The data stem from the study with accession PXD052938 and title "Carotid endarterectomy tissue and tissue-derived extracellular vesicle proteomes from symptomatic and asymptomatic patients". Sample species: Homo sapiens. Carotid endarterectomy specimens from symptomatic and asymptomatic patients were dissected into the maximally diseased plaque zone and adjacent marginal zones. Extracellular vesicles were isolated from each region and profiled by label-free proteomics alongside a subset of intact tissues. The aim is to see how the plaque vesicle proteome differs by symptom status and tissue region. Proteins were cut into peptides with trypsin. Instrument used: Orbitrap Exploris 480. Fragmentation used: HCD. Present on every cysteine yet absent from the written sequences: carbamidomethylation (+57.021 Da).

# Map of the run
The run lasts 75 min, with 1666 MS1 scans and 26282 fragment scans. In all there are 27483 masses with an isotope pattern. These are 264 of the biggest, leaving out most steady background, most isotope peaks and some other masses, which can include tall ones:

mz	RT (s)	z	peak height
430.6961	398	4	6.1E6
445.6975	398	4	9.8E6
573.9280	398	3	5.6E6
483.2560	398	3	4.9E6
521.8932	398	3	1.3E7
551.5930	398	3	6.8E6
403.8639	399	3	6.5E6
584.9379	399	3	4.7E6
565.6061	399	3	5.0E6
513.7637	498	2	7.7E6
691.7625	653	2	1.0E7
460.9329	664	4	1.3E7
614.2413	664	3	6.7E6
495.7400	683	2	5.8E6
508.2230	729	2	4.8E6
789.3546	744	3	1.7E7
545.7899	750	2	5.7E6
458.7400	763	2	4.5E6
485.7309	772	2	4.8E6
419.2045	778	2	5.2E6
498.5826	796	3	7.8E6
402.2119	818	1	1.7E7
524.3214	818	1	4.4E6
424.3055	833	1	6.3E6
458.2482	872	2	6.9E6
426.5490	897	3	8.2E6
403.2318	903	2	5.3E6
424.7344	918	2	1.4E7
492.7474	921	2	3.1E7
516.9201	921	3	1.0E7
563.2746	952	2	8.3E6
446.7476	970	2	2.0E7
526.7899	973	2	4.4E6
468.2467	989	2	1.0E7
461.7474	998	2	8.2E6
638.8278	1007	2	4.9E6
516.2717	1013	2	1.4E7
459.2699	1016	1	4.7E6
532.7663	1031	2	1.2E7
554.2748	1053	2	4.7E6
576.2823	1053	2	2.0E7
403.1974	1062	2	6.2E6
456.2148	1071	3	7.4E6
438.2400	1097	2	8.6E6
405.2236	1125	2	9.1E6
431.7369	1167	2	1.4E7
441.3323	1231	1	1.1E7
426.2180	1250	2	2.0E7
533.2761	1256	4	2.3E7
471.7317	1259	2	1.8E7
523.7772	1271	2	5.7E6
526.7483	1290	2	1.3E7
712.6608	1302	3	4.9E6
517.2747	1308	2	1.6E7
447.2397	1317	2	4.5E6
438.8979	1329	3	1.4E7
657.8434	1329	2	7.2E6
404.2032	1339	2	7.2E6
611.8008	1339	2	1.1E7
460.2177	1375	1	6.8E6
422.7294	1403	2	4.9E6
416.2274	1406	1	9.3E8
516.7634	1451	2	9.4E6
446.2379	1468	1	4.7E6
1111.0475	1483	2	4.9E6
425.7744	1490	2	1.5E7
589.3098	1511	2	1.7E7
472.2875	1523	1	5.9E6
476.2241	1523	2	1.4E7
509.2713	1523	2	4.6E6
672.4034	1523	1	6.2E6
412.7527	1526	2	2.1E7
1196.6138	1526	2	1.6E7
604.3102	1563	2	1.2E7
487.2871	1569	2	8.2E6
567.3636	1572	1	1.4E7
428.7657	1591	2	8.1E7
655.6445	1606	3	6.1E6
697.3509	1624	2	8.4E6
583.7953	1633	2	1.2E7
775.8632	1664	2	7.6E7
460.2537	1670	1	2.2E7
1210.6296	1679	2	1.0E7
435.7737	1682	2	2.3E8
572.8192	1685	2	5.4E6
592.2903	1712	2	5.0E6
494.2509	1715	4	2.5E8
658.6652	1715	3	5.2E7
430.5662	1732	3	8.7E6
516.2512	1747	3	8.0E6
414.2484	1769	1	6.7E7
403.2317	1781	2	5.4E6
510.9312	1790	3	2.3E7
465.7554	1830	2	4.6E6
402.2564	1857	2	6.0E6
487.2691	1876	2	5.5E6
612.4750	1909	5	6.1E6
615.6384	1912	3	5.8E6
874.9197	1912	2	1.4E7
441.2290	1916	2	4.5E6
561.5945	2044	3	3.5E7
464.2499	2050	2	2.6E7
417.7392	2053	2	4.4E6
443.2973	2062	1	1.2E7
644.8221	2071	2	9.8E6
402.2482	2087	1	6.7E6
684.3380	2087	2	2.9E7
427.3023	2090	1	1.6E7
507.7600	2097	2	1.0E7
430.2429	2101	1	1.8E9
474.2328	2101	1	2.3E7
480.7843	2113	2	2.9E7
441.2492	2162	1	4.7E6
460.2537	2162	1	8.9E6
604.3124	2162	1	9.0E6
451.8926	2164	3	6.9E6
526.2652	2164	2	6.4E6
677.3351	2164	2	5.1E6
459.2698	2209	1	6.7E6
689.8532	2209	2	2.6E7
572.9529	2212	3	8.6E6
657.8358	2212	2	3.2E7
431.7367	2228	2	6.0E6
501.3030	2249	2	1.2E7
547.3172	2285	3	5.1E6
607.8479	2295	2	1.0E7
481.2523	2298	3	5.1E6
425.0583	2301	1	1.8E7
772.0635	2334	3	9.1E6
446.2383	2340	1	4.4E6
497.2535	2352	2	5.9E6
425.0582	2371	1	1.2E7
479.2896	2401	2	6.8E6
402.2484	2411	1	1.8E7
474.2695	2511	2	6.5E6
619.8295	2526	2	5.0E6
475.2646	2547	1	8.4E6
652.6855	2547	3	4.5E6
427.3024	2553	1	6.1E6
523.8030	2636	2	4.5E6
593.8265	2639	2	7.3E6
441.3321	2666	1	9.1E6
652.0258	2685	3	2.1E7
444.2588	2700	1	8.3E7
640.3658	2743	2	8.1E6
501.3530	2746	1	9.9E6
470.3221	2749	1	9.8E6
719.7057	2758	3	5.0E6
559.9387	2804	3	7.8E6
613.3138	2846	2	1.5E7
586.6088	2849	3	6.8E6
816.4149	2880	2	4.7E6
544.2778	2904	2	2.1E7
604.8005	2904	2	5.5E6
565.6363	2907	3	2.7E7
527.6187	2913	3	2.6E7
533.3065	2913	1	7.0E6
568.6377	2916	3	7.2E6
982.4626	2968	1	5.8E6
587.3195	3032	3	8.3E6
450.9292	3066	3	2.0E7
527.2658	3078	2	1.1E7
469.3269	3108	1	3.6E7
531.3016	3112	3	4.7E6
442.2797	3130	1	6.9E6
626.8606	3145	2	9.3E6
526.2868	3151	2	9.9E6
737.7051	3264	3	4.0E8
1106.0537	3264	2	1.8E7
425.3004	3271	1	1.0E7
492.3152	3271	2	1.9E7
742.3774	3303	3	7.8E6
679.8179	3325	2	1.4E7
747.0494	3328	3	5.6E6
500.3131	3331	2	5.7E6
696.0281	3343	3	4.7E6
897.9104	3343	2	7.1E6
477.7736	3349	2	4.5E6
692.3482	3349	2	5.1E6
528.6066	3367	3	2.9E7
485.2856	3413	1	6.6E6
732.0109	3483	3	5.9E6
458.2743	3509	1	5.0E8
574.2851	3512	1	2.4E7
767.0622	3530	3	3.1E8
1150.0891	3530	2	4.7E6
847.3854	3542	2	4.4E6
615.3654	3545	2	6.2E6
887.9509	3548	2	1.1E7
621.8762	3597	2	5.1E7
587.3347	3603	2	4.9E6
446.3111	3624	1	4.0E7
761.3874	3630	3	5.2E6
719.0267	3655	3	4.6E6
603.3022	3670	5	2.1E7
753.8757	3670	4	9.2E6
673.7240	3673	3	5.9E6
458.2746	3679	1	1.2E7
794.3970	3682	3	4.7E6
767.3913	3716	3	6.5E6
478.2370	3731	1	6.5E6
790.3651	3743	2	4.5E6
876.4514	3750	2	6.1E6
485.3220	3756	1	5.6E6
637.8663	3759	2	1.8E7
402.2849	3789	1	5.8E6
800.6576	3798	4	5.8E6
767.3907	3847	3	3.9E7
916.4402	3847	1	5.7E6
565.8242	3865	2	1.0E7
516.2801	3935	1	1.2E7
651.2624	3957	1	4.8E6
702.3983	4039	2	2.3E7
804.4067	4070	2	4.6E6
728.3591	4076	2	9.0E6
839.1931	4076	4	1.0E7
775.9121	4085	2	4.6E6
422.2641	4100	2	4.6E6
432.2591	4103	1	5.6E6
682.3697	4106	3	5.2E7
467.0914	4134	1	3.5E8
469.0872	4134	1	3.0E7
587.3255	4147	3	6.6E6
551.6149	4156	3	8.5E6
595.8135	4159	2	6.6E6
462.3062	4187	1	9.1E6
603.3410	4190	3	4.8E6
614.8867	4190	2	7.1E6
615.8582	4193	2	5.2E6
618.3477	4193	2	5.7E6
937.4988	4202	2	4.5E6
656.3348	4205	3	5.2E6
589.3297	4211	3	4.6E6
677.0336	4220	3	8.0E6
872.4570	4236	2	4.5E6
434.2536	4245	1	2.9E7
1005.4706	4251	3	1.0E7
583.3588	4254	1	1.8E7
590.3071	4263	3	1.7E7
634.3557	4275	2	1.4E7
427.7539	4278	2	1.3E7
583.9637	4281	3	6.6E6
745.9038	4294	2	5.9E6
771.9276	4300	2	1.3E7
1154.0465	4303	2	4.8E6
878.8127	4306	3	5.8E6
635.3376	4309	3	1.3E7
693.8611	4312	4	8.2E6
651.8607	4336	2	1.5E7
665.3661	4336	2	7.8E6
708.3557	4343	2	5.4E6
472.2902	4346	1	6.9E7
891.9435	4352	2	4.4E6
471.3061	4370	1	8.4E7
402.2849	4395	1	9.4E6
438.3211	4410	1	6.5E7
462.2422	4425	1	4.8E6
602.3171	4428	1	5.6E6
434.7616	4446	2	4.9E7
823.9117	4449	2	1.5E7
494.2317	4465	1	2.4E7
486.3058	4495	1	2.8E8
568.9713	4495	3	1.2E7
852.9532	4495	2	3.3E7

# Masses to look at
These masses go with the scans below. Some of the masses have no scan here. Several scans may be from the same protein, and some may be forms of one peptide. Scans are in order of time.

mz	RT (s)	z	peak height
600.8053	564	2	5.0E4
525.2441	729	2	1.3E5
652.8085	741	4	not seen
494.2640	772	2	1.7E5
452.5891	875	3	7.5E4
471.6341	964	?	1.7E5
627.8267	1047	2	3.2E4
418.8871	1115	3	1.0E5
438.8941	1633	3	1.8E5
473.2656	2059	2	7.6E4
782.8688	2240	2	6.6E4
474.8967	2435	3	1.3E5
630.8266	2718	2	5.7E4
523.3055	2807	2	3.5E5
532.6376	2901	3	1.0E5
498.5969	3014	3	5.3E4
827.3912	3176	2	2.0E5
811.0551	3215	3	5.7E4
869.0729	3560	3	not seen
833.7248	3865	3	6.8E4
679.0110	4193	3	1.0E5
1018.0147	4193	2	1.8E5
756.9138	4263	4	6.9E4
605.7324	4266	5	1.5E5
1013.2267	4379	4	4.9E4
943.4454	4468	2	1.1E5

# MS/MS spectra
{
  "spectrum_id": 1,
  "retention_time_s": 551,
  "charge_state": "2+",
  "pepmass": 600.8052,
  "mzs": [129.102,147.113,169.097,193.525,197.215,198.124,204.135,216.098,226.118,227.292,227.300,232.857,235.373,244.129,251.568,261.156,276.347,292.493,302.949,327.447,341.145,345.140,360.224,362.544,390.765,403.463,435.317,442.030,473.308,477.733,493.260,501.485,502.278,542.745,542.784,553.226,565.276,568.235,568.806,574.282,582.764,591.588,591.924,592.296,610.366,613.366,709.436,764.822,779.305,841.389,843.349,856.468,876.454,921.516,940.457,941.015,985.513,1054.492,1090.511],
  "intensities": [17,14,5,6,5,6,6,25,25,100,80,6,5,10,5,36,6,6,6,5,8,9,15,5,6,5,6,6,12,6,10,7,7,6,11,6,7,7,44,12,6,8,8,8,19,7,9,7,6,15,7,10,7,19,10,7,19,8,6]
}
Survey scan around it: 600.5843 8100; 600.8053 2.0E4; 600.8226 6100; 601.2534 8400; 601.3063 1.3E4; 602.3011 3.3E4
Peptide: SQEM(+15.99)VHLVNK (prob. 99%)
Explained peaks: y1-18 at 129.102; y1 at 147.113; b2 at 216.098; y2-17 at 244.129; y2 at 261.156; b3 at 345.140; y3 at 360.224; y4 at 473.308; y8^2 at 493.260; prec-64^2 at 568.806; prec-17^2 at 592.296; y5 at 610.366; y6 at 709.436; b7 at 841.389; y7 at 856.468; b8-64 at 876.454; y8-64 at 921.516; b8 at 940.457; y8 at 985.513; b9 at 1054.492

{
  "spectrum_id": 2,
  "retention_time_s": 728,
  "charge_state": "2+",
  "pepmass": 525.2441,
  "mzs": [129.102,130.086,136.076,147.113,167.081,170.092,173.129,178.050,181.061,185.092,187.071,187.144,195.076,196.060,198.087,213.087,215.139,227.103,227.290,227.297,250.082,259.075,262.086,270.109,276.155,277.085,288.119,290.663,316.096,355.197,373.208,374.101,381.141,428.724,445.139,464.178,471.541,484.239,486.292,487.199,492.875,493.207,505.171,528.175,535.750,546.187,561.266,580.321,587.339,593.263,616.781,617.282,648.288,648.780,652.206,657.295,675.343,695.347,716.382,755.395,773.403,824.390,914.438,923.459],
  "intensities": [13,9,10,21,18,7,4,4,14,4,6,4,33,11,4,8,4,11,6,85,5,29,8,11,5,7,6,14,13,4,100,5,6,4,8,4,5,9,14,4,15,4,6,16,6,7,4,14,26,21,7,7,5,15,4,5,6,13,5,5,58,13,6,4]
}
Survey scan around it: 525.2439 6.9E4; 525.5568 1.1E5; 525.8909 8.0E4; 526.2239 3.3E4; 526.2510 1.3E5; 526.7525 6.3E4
Peptide: EM(+15.99)GETLPEK (prob. 99%)
Explained peaks: y1-18 at 129.102; y1-17 at 130.086; y1 at 147.113; b2-64 at 213.087; b2-18 at 259.075; b3-64 at 270.109; y2 at 276.155; b2 at 277.085; GET internal at 288.119; b3-18 at 316.096; y3-18 at 355.197; y3 at 373.208; b4-18 at 445.139; y4 at 486.292; b5-18 at 546.187; y5 at 587.339; y6 at 716.382; y7-18 at 755.395; y7 at 773.403

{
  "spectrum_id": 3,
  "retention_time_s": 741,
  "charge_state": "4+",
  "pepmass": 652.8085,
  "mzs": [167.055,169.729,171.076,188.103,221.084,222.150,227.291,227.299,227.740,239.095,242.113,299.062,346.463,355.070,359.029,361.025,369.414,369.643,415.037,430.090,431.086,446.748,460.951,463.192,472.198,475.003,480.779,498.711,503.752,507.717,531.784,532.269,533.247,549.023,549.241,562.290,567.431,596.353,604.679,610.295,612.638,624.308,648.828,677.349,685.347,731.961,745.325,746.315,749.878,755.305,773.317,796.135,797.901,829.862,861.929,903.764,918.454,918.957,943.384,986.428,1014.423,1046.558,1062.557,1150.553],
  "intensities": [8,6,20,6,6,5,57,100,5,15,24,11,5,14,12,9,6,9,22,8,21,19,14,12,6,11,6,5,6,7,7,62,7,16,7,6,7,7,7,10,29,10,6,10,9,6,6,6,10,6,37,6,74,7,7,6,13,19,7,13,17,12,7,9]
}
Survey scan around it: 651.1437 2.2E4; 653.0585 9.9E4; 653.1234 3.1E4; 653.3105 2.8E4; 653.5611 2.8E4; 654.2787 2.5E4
Peptide: GDRGENGSP(+15.99)GAPGAP(+15.99)GHP(+15.99)GPP(+15.99)GPVGPAGK (prob. 15%); alternatively GDRGENGSP(+15.99)GAP(+15.99)GAPGHP(+15.99)GPP(+15.99)GPVGPAGK (prob. 15%)
Explained peaks for the leading candidate: P(+15.99)GA internal at 242.113; y10^2 at 446.748; b10-18^2 at 463.192; b10^2 at 472.198; b11-18^2 at 498.711; b11^2 at 507.717; y12^2 at 531.784; y18^3 at 532.269; PGAP(+15.99)GH internal at 533.247; y21^3 at 612.638; y15^2 at 685.347; a8 at 745.325; b8-18 at 755.305; b8 at 773.317; y18^2 at 797.901; y20^2 at 861.929; y21^2 at 918.454; y21^2 13C at 918.957; b10 at 943.384; a11 at 986.428; b11 at 1014.423; y12 at 1062.557

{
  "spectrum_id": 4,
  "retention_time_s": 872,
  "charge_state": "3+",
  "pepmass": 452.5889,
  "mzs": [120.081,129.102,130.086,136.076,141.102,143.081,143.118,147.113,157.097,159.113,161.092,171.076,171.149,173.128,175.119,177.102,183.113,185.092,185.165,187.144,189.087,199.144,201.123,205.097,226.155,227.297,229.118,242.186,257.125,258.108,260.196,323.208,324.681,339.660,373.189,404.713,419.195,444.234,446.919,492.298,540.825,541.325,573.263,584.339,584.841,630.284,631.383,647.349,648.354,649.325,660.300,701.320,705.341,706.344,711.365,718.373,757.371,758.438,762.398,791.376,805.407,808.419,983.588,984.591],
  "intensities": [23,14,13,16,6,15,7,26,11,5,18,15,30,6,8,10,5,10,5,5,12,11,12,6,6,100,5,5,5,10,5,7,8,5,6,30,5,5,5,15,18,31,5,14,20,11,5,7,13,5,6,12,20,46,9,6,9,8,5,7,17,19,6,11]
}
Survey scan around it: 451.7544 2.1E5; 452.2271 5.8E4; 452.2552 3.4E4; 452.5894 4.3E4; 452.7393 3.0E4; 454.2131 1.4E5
Peptide: STSPPKQAEAVLK (prob. 99%)
Explained peaks: y1-18 at 129.102; y1-17 at 130.086; y1 at 147.113; a2 at 161.092; b2-18 at 171.076; b2 at 189.087; y2-18 at 242.186; b3-18 at 258.108; y2 at 260.196; PPK internal at 323.208; y9^2 at 492.298; y10^2 at 540.825; y11^2 at 584.339; y11^2 13C at 584.841; y7 at 758.438; y9 at 983.588

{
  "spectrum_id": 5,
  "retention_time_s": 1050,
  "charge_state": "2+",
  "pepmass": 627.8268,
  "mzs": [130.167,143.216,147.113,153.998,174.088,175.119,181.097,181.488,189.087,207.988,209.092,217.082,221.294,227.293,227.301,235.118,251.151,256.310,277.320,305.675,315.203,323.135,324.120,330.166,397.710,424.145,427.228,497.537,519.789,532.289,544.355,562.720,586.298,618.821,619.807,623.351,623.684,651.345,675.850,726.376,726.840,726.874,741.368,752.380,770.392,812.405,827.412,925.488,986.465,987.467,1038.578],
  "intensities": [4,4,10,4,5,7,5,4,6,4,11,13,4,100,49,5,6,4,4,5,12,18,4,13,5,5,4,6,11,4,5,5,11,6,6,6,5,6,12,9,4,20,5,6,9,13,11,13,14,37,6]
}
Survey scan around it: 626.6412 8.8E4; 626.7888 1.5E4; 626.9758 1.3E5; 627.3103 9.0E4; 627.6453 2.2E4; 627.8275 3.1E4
Peptide: SEILAHW(+15.99)SPAK (prob. 70%)
Explained peaks: y1 at 147.113; a2 at 189.087; b2 at 217.082; y3 at 315.203; b3 at 330.166; y9^2 at 519.789; y5-18 at 586.298; prec-18^2 at 618.821; a6 at 623.351; b6 at 651.345; y6 at 741.368; y7 at 812.405; y8 at 925.488; y9 at 1038.578

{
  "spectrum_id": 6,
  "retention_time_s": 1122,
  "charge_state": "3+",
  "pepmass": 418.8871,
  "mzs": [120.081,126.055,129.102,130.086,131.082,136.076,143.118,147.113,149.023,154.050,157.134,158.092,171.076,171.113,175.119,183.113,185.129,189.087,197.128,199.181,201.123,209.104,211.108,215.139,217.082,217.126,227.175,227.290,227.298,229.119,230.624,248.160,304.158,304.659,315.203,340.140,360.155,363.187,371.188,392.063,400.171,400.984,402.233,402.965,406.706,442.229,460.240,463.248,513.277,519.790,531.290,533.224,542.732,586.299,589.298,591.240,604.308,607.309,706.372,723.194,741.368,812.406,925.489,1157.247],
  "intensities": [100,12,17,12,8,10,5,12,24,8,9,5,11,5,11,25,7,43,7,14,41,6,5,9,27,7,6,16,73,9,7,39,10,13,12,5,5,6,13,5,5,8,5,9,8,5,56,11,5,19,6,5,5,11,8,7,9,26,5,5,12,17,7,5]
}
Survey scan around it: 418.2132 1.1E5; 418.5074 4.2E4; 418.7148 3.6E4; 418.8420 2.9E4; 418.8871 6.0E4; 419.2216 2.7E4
Peptide: SEILAHW(+15.99)SPAK (prob. 75%)
Explained peaks: y1-18 at 129.102; y1-17 at 130.086; y1 at 147.113; a2 at 189.087; y2-17 at 201.123; b2 at 217.082; y3 at 315.203; y6^2 at 371.188; y4 at 402.233; y7^2 at 406.706; y8^2 at 463.248; y9^2 at 519.790; y5-18 at 586.299; y5 at 604.308; y6 at 741.368; y7 at 812.406; y8 at 925.489

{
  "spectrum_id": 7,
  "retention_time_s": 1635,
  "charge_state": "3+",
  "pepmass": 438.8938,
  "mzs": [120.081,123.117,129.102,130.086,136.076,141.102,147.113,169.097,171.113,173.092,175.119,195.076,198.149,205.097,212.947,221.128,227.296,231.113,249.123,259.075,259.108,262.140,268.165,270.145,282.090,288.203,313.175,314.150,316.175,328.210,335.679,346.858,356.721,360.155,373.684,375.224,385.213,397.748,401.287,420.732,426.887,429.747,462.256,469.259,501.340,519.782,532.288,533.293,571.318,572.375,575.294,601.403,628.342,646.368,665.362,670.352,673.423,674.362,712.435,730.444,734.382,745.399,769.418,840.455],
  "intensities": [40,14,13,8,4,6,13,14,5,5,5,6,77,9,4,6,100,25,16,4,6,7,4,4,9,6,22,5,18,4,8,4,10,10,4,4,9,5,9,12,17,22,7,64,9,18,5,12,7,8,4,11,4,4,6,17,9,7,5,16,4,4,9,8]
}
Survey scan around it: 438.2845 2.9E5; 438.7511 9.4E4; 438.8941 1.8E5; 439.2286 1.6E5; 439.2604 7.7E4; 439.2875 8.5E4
Peptide: EFTPAVHASLDK (prob. 99%)
Explained peaks: imm(F) at 120.081; y1-18 at 129.102; y1-17 at 130.086; y1 at 147.113; a2 at 249.123; b2-18 at 259.108; y2 at 262.140; PAV internal at 268.165; TPA internal at 270.145; y9^3 at 313.175; y6^2 at 335.679; y10^3 at 346.858; b3-18 at 360.155; y3 at 375.224; y7^2 at 385.213; y8^2 at 420.732; y4 at 462.256; y9^2 at 469.259; y10^2 at 519.782; y5 at 533.293; y6 at 670.352; y7 at 769.418; y8 at 840.455

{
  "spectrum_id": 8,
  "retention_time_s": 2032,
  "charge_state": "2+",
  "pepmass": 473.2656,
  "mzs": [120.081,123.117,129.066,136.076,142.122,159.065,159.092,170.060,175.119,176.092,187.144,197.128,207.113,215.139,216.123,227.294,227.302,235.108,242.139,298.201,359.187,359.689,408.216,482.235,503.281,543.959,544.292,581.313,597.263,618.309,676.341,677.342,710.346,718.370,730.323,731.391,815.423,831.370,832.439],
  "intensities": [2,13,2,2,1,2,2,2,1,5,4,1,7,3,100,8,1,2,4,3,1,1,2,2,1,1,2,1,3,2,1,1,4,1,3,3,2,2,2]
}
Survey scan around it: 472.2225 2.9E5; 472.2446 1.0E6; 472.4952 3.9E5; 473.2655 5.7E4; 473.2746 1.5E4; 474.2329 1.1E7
Peptide: LTLDIQN(+0.98)K (prob. 55%); alternatively LTLDIQ(+0.98)NK (prob. 20%)
Explained peaks for the leading candidate: a2 at 187.144; b2-18 at 197.128; b2 at 215.139; y4 at 503.281; y5 at 618.309; y6 at 731.391; y7 at 832.439

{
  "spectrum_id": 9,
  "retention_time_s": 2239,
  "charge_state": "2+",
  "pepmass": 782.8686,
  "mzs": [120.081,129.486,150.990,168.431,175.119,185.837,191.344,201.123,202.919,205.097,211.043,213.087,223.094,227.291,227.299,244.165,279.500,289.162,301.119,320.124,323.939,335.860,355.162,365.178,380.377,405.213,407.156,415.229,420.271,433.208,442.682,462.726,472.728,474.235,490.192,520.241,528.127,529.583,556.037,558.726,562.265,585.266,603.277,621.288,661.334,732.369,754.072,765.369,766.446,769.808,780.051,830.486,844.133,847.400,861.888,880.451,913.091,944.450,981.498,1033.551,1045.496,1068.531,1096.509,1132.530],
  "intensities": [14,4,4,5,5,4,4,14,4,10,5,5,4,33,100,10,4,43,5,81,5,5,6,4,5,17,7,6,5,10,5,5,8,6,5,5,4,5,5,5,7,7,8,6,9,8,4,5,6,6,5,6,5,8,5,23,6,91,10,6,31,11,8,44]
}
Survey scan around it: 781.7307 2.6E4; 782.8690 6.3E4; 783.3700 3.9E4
Peptide: not identified

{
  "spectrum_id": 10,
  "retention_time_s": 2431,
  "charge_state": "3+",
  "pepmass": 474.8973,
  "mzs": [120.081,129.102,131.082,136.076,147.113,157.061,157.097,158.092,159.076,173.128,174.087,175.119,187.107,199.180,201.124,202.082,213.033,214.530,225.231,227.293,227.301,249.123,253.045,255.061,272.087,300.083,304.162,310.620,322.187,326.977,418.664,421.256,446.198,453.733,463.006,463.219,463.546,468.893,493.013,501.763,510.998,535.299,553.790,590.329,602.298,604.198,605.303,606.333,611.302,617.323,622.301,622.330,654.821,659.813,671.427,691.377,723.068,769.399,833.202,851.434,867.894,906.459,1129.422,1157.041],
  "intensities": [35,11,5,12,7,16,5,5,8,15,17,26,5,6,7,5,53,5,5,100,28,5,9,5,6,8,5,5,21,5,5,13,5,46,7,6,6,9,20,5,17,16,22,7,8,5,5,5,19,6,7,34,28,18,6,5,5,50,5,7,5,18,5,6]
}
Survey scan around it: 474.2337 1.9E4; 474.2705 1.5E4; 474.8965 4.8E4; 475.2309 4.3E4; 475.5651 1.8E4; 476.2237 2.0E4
Peptide: NSDSLHFSNVFR (prob. 99%)
Explained peaks: imm(F) at 120.081; y1-17 at 158.092; SL-28 internal at 173.128; a2 at 174.087; y1 at 175.119; SL internal at 201.124; b2 at 202.082; b3-17 at 300.083; y2 at 322.187; y3 at 421.256; y7^2 at 453.733; prec-18^3 at 468.893; y8-17^2 at 501.763; y4 at 535.299; y9^2 at 553.790; y10-18^2 at 602.298; y5-17 at 605.303; y10^2 at 611.302; y5 at 622.330; y11^2 at 654.821; y6 at 769.399; y7 at 906.459

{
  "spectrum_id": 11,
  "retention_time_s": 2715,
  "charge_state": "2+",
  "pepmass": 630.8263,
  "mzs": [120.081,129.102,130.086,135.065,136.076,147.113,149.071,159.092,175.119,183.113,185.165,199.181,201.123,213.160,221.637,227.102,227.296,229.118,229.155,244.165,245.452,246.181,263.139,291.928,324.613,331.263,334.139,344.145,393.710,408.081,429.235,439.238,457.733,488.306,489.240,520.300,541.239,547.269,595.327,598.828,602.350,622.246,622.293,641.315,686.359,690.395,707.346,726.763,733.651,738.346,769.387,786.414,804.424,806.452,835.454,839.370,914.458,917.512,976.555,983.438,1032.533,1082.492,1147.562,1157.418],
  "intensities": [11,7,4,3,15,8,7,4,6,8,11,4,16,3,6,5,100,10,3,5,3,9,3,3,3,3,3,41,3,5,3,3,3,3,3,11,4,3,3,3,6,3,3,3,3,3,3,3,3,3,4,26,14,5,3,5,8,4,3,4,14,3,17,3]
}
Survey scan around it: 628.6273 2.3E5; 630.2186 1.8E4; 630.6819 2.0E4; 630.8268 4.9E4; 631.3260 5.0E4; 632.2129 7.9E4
Peptide: IDDIW(+15.99)NLEVK (prob. 90%)
Explained peaks: y1-18 at 129.102; y1-17 at 130.086; y1 at 147.113; imm(W) at 159.092; a2 at 201.123; b2 at 229.118; y2-17 at 229.155; y2 at 246.181; b3 at 344.145; y6-18^2 at 393.710; y4 at 488.306; y5 at 602.350; y6-18 at 786.414; y6 at 804.424; y7 at 917.512; y8 at 1032.533; y9 at 1147.562

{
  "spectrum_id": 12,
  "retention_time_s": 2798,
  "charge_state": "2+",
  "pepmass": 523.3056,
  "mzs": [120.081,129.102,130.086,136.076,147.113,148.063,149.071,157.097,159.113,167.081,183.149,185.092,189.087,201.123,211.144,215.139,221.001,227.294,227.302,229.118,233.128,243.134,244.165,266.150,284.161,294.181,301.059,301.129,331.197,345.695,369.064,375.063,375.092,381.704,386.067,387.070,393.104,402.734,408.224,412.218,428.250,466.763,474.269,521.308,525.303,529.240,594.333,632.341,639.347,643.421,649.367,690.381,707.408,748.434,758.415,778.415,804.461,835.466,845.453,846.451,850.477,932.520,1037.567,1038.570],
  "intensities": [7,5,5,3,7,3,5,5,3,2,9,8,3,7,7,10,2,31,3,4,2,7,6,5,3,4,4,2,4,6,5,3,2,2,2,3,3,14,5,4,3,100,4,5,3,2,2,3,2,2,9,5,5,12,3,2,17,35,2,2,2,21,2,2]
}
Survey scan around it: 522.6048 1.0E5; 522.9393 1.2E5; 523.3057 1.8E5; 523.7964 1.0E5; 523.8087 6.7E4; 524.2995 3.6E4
Peptide: IPSVQINFK (prob. 99%)
Explained peaks: imm(F) at 120.081; y1-18 at 129.102; y1-17 at 130.086; y1 at 147.113; PS-28 internal at 157.097; PS-18 internal at 167.081; a2 at 183.149; PS internal at 185.092; b2 at 211.144; PSV-18 internal at 266.150; PSV internal at 284.161; y2 at 294.181; y3 at 408.224; PSVQ internal at 412.218; SVQI internal at 428.250; y8^2 at 466.763; y4 at 521.308; b5 at 525.303; y5-17 at 632.341; PSVQIN internal at 639.347; y5 at 649.367; y6 at 748.434; y7 at 835.466; y8 at 932.520

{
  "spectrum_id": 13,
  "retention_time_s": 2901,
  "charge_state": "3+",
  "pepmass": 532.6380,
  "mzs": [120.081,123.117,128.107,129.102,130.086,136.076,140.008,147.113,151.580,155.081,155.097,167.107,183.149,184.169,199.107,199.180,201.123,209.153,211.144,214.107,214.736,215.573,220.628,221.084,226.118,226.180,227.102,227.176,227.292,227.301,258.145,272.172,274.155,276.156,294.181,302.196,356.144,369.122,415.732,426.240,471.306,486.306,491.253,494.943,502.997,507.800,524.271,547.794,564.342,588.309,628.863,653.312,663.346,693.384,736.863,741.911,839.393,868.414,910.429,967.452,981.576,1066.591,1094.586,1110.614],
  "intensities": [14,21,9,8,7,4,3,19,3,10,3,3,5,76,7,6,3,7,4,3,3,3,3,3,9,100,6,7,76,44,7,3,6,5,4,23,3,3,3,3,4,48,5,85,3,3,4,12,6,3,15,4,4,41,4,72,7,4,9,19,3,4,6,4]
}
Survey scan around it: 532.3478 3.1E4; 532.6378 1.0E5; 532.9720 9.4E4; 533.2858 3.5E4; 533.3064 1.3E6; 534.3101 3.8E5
Peptide: LPEEIQRDILLEK (prob. 99%)
Explained peaks: y1-18 at 129.102; y1-17 at 130.086; y1 at 147.113; a2 at 183.149; b2 at 211.144; y2-18 at 258.145; y2 at 276.156; PEE internal at 356.144; b8^2 at 491.253; y12^3 at 494.943; y8^2 at 507.800; b9^2 at 547.794; y9^2 at 564.342; y10^2 at 628.863; y11^2 at 693.384; y12^2 at 741.911; a9 at 1066.591; b9 at 1094.586

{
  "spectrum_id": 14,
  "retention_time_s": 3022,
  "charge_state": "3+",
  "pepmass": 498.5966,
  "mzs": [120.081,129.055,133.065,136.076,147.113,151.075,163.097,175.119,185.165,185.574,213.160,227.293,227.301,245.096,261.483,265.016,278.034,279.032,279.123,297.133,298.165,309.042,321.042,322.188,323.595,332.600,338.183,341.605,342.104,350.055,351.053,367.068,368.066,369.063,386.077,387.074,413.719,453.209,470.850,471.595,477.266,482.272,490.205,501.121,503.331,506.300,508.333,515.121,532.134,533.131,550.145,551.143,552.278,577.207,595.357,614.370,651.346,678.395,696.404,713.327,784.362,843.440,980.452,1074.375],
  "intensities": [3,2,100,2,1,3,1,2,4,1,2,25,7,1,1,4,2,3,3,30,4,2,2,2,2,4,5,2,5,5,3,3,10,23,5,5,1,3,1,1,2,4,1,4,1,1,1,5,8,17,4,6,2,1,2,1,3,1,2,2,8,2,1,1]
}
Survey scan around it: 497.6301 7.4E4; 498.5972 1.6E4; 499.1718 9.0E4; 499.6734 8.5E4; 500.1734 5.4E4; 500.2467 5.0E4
Peptide: RPDLLTM(+15.99)VVDYR (prob. 90%)
Explained peaks: imm(Y) at 136.076; y1 at 175.119; y2 at 338.183; y3 at 453.209; prec-64^3 at 477.266; b4 at 482.272; y4 at 552.278; b5 at 595.357; y5 at 651.346; b6-18 at 678.395; b6 at 696.404; b7 at 843.440

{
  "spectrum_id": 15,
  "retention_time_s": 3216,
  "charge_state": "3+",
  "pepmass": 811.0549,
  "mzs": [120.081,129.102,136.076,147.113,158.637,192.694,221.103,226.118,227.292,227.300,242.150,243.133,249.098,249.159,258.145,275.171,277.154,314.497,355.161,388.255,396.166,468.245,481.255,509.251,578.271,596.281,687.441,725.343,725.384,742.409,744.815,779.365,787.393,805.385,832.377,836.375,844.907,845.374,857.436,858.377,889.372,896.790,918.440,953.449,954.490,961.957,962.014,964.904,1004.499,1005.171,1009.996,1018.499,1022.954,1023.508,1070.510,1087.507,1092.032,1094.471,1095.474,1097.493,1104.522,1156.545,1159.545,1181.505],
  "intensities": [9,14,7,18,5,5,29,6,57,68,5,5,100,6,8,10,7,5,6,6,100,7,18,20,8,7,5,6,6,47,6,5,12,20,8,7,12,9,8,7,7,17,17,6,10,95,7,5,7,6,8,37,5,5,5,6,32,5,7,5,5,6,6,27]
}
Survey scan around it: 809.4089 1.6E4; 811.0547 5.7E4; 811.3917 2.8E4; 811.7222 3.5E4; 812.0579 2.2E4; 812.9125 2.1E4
Peptide: (-17.03)-QHFISFDTDRSGTVDPQELQK (prob. 99%)
Explained peaks: imm(F) at 120.081; y1-18 at 129.102; y1 at 147.113; a2 at 221.103; PQ internal at 226.118; LQ internal at 242.150; EL internal at 243.133; b2 at 249.098; y2-17 at 258.145; y2 at 275.171; PQE internal at 355.161; y3 at 388.255; b3 at 396.166; PQEL internal at 468.245; a4 at 481.255; b4 at 509.251; b5-18 at 578.271; b5 at 596.281; b6-18 at 725.343; y6-17 at 725.384; y6 at 742.409; y14^2 at 787.393; prec-17^3 at 805.385; b15-18^2 at 836.375; y15^2 at 844.907; b15^2 at 845.374; y7 at 857.436; b7 at 858.377; y16^2 at 918.440; y17-17^2 at 953.449; y17^2 at 961.957; y18^2 at 1018.499; y19^2 at 1092.032

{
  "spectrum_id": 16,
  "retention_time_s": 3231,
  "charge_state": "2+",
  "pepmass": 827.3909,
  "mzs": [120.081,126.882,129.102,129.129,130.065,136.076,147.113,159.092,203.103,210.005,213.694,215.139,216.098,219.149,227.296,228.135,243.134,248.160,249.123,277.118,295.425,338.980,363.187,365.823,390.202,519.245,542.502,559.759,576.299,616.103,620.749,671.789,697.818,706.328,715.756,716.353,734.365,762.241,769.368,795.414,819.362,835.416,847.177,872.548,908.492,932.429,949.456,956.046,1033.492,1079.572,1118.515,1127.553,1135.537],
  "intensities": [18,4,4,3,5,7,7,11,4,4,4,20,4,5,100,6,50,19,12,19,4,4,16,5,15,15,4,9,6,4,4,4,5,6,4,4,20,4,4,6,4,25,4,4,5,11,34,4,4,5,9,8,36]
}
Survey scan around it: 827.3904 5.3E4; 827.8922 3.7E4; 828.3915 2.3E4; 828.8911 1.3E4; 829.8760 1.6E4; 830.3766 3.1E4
Peptide: IEFEWNTGTNVDTK (prob. 99%)
Explained peaks: imm(F) at 120.081; y1-18 at 129.102; y1 at 147.113; imm(W) at 159.092; a2 at 215.139; NT internal at 216.098; b2 at 243.134; y2 at 248.160; EF-28 internal at 249.123; EF internal at 277.118; y3 at 363.187; b3 at 390.202; b4 at 519.245; y10-17^2 at 559.759; y5 at 576.299; y12-17^2 at 697.818; y12^2 at 706.328; y7-18 at 716.353; y7 at 734.365; b6 at 819.362; y8 at 835.416; y9-17 at 932.429; y9 at 949.456; y10-17 at 1118.515; y10 at 1135.537

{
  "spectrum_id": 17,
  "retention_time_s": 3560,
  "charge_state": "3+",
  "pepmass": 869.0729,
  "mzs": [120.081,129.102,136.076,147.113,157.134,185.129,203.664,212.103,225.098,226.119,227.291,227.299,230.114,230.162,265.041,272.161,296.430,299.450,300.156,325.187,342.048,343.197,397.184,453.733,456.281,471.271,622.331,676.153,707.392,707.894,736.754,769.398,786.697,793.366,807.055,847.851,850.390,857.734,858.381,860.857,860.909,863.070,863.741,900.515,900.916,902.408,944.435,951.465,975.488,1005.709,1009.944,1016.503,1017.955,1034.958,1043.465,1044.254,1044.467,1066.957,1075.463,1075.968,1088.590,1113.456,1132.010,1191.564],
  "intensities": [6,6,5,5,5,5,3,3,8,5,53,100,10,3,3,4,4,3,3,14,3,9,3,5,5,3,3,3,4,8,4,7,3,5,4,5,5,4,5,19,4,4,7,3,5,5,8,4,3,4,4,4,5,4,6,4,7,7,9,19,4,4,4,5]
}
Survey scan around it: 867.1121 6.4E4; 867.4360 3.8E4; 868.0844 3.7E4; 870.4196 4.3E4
Relative to scan 10, the neutral mass is about 1182.53 Da heavier. Shared peaks include that scan's y5, y6 and y7^2.
Peptide: LASAIDM(+15.99)STNYNSDSLHFSNVFR (prob. 99%)
Explained peaks: imm(F) at 120.081; imm(Y) at 136.076; a2 at 157.134; b2 at 185.129; ASA-18 internal at 212.103; ASA internal at 230.114; b3 at 272.161; AID internal at 300.156; b4-18 at 325.187; b4 at 343.197; y7^2 at 453.733; b5 at 456.281; y5 at 622.331; y6 at 769.398; y13^2 at 793.366; y14^2 at 850.390; prec-18^3 at 863.070; y15^2 at 900.916; y16^2 at 944.435; y17^2 at 1017.955; y18-64^2 at 1043.465; y18-17^2 at 1066.957; y18^2 at 1075.463; y18^2 13C at 1075.968; y19^2 at 1132.010

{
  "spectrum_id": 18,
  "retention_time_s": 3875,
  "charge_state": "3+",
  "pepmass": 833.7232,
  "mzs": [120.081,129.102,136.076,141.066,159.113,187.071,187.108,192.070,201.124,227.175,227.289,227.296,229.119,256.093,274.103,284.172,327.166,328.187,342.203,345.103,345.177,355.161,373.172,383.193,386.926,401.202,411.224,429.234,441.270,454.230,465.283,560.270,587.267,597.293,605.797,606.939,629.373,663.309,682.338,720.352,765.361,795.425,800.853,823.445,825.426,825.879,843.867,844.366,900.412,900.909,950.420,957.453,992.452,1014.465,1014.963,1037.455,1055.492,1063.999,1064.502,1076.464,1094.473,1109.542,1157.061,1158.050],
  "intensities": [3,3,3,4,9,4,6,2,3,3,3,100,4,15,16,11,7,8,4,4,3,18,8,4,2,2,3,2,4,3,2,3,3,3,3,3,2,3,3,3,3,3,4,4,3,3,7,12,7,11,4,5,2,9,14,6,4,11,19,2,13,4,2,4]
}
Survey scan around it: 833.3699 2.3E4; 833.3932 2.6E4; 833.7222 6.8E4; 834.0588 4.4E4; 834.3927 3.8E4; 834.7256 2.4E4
Peptide: ADSVVDLLSYN(+0.98)VQGSGETTYDHK (prob. 70%); alternatively ADSVVDLLSYNVQ(+0.98)GSGETTYDHK (prob. 25%)
Explained peaks for the leading candidate: y1-18 at 129.102; imm(Y) at 136.076; b2 at 187.071; b3-18 at 256.093; b3 at 274.103; y2 at 284.172; VDL internal at 328.187; DLL internal at 342.203; a4 at 345.177; b4-18 at 355.161; b4 at 373.172; DSVV internal at 401.202; DLLS internal at 429.234; VDLL internal at 441.270; b5-18 at 454.230; b6 at 587.267; y5 at 663.309; b7-18 at 682.338; b8-18 at 795.425; y15^2 at 843.867; y15^2 13C at 844.366; y16^2 at 900.412; y16^2 13C at 900.909; y8 at 950.420; y18^2 at 1014.465; y18^2 13C at 1014.963; y9 at 1037.455; y19-17^2 at 1055.492; y19^2 at 1063.999; y19^2 13C at 1064.502; y10-18 at 1076.464; y10 at 1094.473

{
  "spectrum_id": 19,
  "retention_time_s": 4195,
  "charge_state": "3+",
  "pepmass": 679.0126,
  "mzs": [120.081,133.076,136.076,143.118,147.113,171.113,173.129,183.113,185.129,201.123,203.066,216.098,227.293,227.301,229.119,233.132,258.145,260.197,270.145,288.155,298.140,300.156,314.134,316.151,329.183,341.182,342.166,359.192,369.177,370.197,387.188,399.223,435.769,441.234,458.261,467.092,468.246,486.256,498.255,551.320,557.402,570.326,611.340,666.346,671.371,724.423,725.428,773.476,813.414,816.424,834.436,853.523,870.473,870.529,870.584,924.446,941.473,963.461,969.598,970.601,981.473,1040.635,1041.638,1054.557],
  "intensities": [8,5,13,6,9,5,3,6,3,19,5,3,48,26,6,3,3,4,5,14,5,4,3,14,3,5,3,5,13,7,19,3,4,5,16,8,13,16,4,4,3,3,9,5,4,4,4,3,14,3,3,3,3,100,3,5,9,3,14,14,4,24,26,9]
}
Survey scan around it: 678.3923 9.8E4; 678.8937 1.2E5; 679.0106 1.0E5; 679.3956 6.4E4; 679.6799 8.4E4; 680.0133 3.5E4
Peptide: LSQLQTYM(+15.99)IQFDQYIK (prob. 99%)
Explained peaks: imm(F) at 120.081; imm(Y) at 136.076; y1 at 147.113; a2 at 173.129; b2-18 at 183.113; b2 at 201.123; y2 at 260.197; b3 at 329.183; y4 at 551.320; b5 at 570.326; y5 at 666.346; b6 at 671.371; y6 at 813.414; b7-18 at 816.424; b7 at 834.436; y7-17 at 924.446; y7 at 941.473; b8-18 at 963.461; b8 at 981.473; y8 at 1054.557
Probable co-eluting peptide: SDLAVPSELALLK (2+, m/z 678.39): b2 at 203.066; b3 at 316.151; b4 at 387.188; b5 at 486.256; y5 at 557.402; y7 at 773.476; y8 at 870.529; y9 at 969.598; y10 at 1040.635

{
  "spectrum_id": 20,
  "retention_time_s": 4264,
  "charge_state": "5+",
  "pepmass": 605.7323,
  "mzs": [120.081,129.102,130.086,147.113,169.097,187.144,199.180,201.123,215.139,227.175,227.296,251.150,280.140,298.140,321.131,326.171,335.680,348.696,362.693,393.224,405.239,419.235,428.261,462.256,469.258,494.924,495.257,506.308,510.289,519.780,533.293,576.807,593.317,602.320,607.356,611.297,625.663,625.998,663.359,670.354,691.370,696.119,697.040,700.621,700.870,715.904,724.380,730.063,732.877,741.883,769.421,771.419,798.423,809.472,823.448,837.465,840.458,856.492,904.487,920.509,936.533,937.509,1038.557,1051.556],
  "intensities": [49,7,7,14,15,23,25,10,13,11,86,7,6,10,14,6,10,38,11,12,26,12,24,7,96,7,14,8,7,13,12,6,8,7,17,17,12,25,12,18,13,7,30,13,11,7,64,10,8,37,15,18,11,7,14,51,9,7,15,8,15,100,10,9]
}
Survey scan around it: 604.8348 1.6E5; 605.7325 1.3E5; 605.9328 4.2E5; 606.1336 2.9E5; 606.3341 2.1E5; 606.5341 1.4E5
Relative to scan 7, this peptide measures about 1709.97 Da heavier. The peaks in common include scan 7's y4, y5, y6, y6^2, y7, y8, y9^2 and y10^2.
Peptide: LLSHCLLVTLAAHLPAEFTPAVHASLDK (prob. 99%)
Explained peaks: imm(F) at 120.081; y1-18 at 129.102; y1-17 at 130.086; y1 at 147.113; PA internal at 169.097; TL-28 internal at 187.144; a2 at 199.180; LS internal at 201.123; TL internal at 215.139; b2 at 227.175; HL internal at 251.150; AAH internal at 280.140; PAE internal at 298.140; y6^2 at 335.680; b6^2 at 362.693; LAAH internal at 393.224; b7^2 at 419.235; y4 at 462.256; y9^2 at 469.258; y14^3 at 494.924; b9-18^2 at 510.289; y10^2 at 519.780; y5 at 533.293; y11^2 at 593.317; b5 at 611.297; y18^3 at 625.663; y18^3 13C at 625.998; y19^3 at 663.359; y6 at 670.354; y20^3 at 697.040; b6 at 724.380; y21^3 at 730.063; y14-18^2 at 732.877; y14^2 at 741.883; y7 at 769.421; y15^2 at 798.423; a7 at 809.472; b7 at 837.465; y8 at 840.458; y25^3 at 904.487; b17^2 at 920.509; b8 at 936.533; y9 at 937.509; y10 at 1038.557

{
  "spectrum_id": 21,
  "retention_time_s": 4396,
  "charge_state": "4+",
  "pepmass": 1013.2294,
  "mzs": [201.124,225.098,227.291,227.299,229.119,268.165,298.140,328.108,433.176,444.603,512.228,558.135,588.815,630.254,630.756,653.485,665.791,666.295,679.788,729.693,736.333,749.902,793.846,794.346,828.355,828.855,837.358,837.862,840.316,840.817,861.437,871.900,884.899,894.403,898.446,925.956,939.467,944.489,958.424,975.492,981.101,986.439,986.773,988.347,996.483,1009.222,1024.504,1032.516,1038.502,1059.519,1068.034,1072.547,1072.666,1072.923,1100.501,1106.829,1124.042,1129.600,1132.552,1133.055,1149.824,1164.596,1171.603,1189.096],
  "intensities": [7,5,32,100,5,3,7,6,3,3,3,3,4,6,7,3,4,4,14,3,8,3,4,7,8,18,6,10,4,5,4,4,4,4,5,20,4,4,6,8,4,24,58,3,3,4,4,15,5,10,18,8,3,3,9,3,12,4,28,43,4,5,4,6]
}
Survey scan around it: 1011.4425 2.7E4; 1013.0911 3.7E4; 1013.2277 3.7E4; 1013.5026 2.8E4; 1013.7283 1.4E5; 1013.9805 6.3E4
Peptide: DLGM(+15.99)M(+15.99)IHEQGDVIDSIEANVENAEVHVQQANQQLSR (prob. 90%)
Explained peaks: a2 at 201.124; b2 at 229.119; b4 at 433.176; b11^2 at 630.254; b11^2 13C at 630.756; b12^2 at 679.788; b13^2 at 736.333; b14^2 at 793.846; b14^2 13C at 794.346; b15-18^2 at 828.355; b15-17^2 at 828.855; b15^2 at 837.358; b15^2 13C at 837.862; y15^2 at 861.437; b16-18^2 at 884.899; y16^2 at 925.956; y8 at 944.489; b17^2 at 958.424; y17^2 at 975.492; y18^2 at 1032.516; y19-17^2 at 1059.519; y19^2 at 1068.034; y9 at 1072.547; b20^2 at 1100.501; y20-17^2 at 1124.042; y20^2 at 1132.552; y20^2 13C at 1133.055; y10 at 1171.603; y21^2 at 1189.096

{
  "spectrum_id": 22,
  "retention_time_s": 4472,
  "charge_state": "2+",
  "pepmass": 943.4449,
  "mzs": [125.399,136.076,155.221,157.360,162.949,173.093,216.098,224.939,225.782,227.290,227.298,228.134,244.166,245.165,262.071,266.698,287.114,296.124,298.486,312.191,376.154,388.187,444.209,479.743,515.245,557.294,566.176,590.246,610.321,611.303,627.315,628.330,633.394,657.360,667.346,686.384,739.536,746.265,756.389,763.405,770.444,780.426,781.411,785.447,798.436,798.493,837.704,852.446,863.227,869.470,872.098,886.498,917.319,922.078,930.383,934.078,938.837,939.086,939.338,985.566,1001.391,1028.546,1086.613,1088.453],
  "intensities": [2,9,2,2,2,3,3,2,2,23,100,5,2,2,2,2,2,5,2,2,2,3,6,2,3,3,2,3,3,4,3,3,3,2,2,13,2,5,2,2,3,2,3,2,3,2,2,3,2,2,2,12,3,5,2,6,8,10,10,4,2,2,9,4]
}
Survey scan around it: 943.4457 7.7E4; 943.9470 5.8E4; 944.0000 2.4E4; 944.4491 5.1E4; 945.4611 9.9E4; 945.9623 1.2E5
Peptide: LNTDIAGLASAIDM(+15.99)STNY (prob. 99%)
Explained peaks: imm(Y) at 136.076; b2 at 228.134; y2 at 296.124; b4 at 444.209; b5 at 557.294; b6-18 at 610.321; b6-17 at 611.303; b6 at 628.330; b7-18 at 667.346; y6 at 746.265; a8 at 770.444; b8-18 at 780.426; b8-17 at 781.411; b8 at 798.436; b9-17 at 852.446; b9 at 869.470; y8 at 930.383; y10 at 1088.453

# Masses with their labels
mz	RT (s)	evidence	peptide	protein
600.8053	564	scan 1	SQEM(+15.99)VHLVNK	CD44
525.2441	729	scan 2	EM(+15.99)GETLPEK	FCGR2B
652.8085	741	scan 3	GDRGENGSP(+15.99)GAPGAP(+15.99)GHP(+15.99)GPP(+15.99)GPVGPAGK (only a guess)	COL3A1, if the peptide is right
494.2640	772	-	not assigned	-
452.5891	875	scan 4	STSPPKQAEAVLK	APOB
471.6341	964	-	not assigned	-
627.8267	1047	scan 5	SEILAHW(+15.99)SPAK (uncertain)	APOB, if the peptide is right
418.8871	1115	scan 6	SEILAHW(+15.99)SPAK (uncertain)	APOB, if the peptide is right
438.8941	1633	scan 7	EFTPAVHASLDK	HBA1 (or a close relative)
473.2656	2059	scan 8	LTLDIQN(+0.98)K (uncertain)	APOB, if the peptide is right
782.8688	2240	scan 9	not assigned	-
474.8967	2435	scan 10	NSDSLHFSNVFR	APOB
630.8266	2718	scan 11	IDDIW(+15.99)NLEVK	APOB
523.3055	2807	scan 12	IPSVQINFK	APOB
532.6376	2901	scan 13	LPEEIQRDILLEK	MAN1A1
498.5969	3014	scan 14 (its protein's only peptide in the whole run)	RPDLLTM(+15.99)VVDYR	PEA15 (rests on one peptide)
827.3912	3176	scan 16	IEFEWNTGTNVDTK	APOB
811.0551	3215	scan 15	(-17.03)-QHFISFDTDRSGTVDPQELQK	SRI
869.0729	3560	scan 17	LASAIDM(+15.99)STNYNSDSLHFSNVFR	APOB
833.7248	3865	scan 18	ADSVVDLLSYN(+0.98)VQGSGETTYDHK (site uncertain)	APOB
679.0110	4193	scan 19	LSQLQTYM(+15.99)IQFDQYIK	APOB
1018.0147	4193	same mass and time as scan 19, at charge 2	LSQLQTYM(+15.99)IQFDQYIK	APOB
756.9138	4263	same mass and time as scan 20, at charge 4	LLSHCLLVTLAAHLPAEFTPAVHASLDK	HBA1 (or a close relative)
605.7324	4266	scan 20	LLSHCLLVTLAAHLPAEFTPAVHASLDK	HBA1 (or a close relative)
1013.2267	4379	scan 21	DLGM(+15.99)M(+15.99)IHEQGDVIDSIEANVENAEVHVQQANQQLSR	STX7
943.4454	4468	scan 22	LNTDIAGLASAIDM(+15.99)STNY	APOB

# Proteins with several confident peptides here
- Scans 4, 10, 11, 12, 16, 17, 18, 19 and 22: 9 peptides of Apolipoprotein B-100 (APOB, P04114). These scans cover residues 315-327, 1174-1187, 1393-1415, 1868-1897, 2171-2186, 2626-2634 and 3538-3547 of its 4563 residues. Scans 5, 6 and 8 may belong here too.
- Scans 7 and 20: 2 peptides of Hemoglobin subunit alpha (HBA1, P69905). These scans cover residues 101-128 of its 142 residues.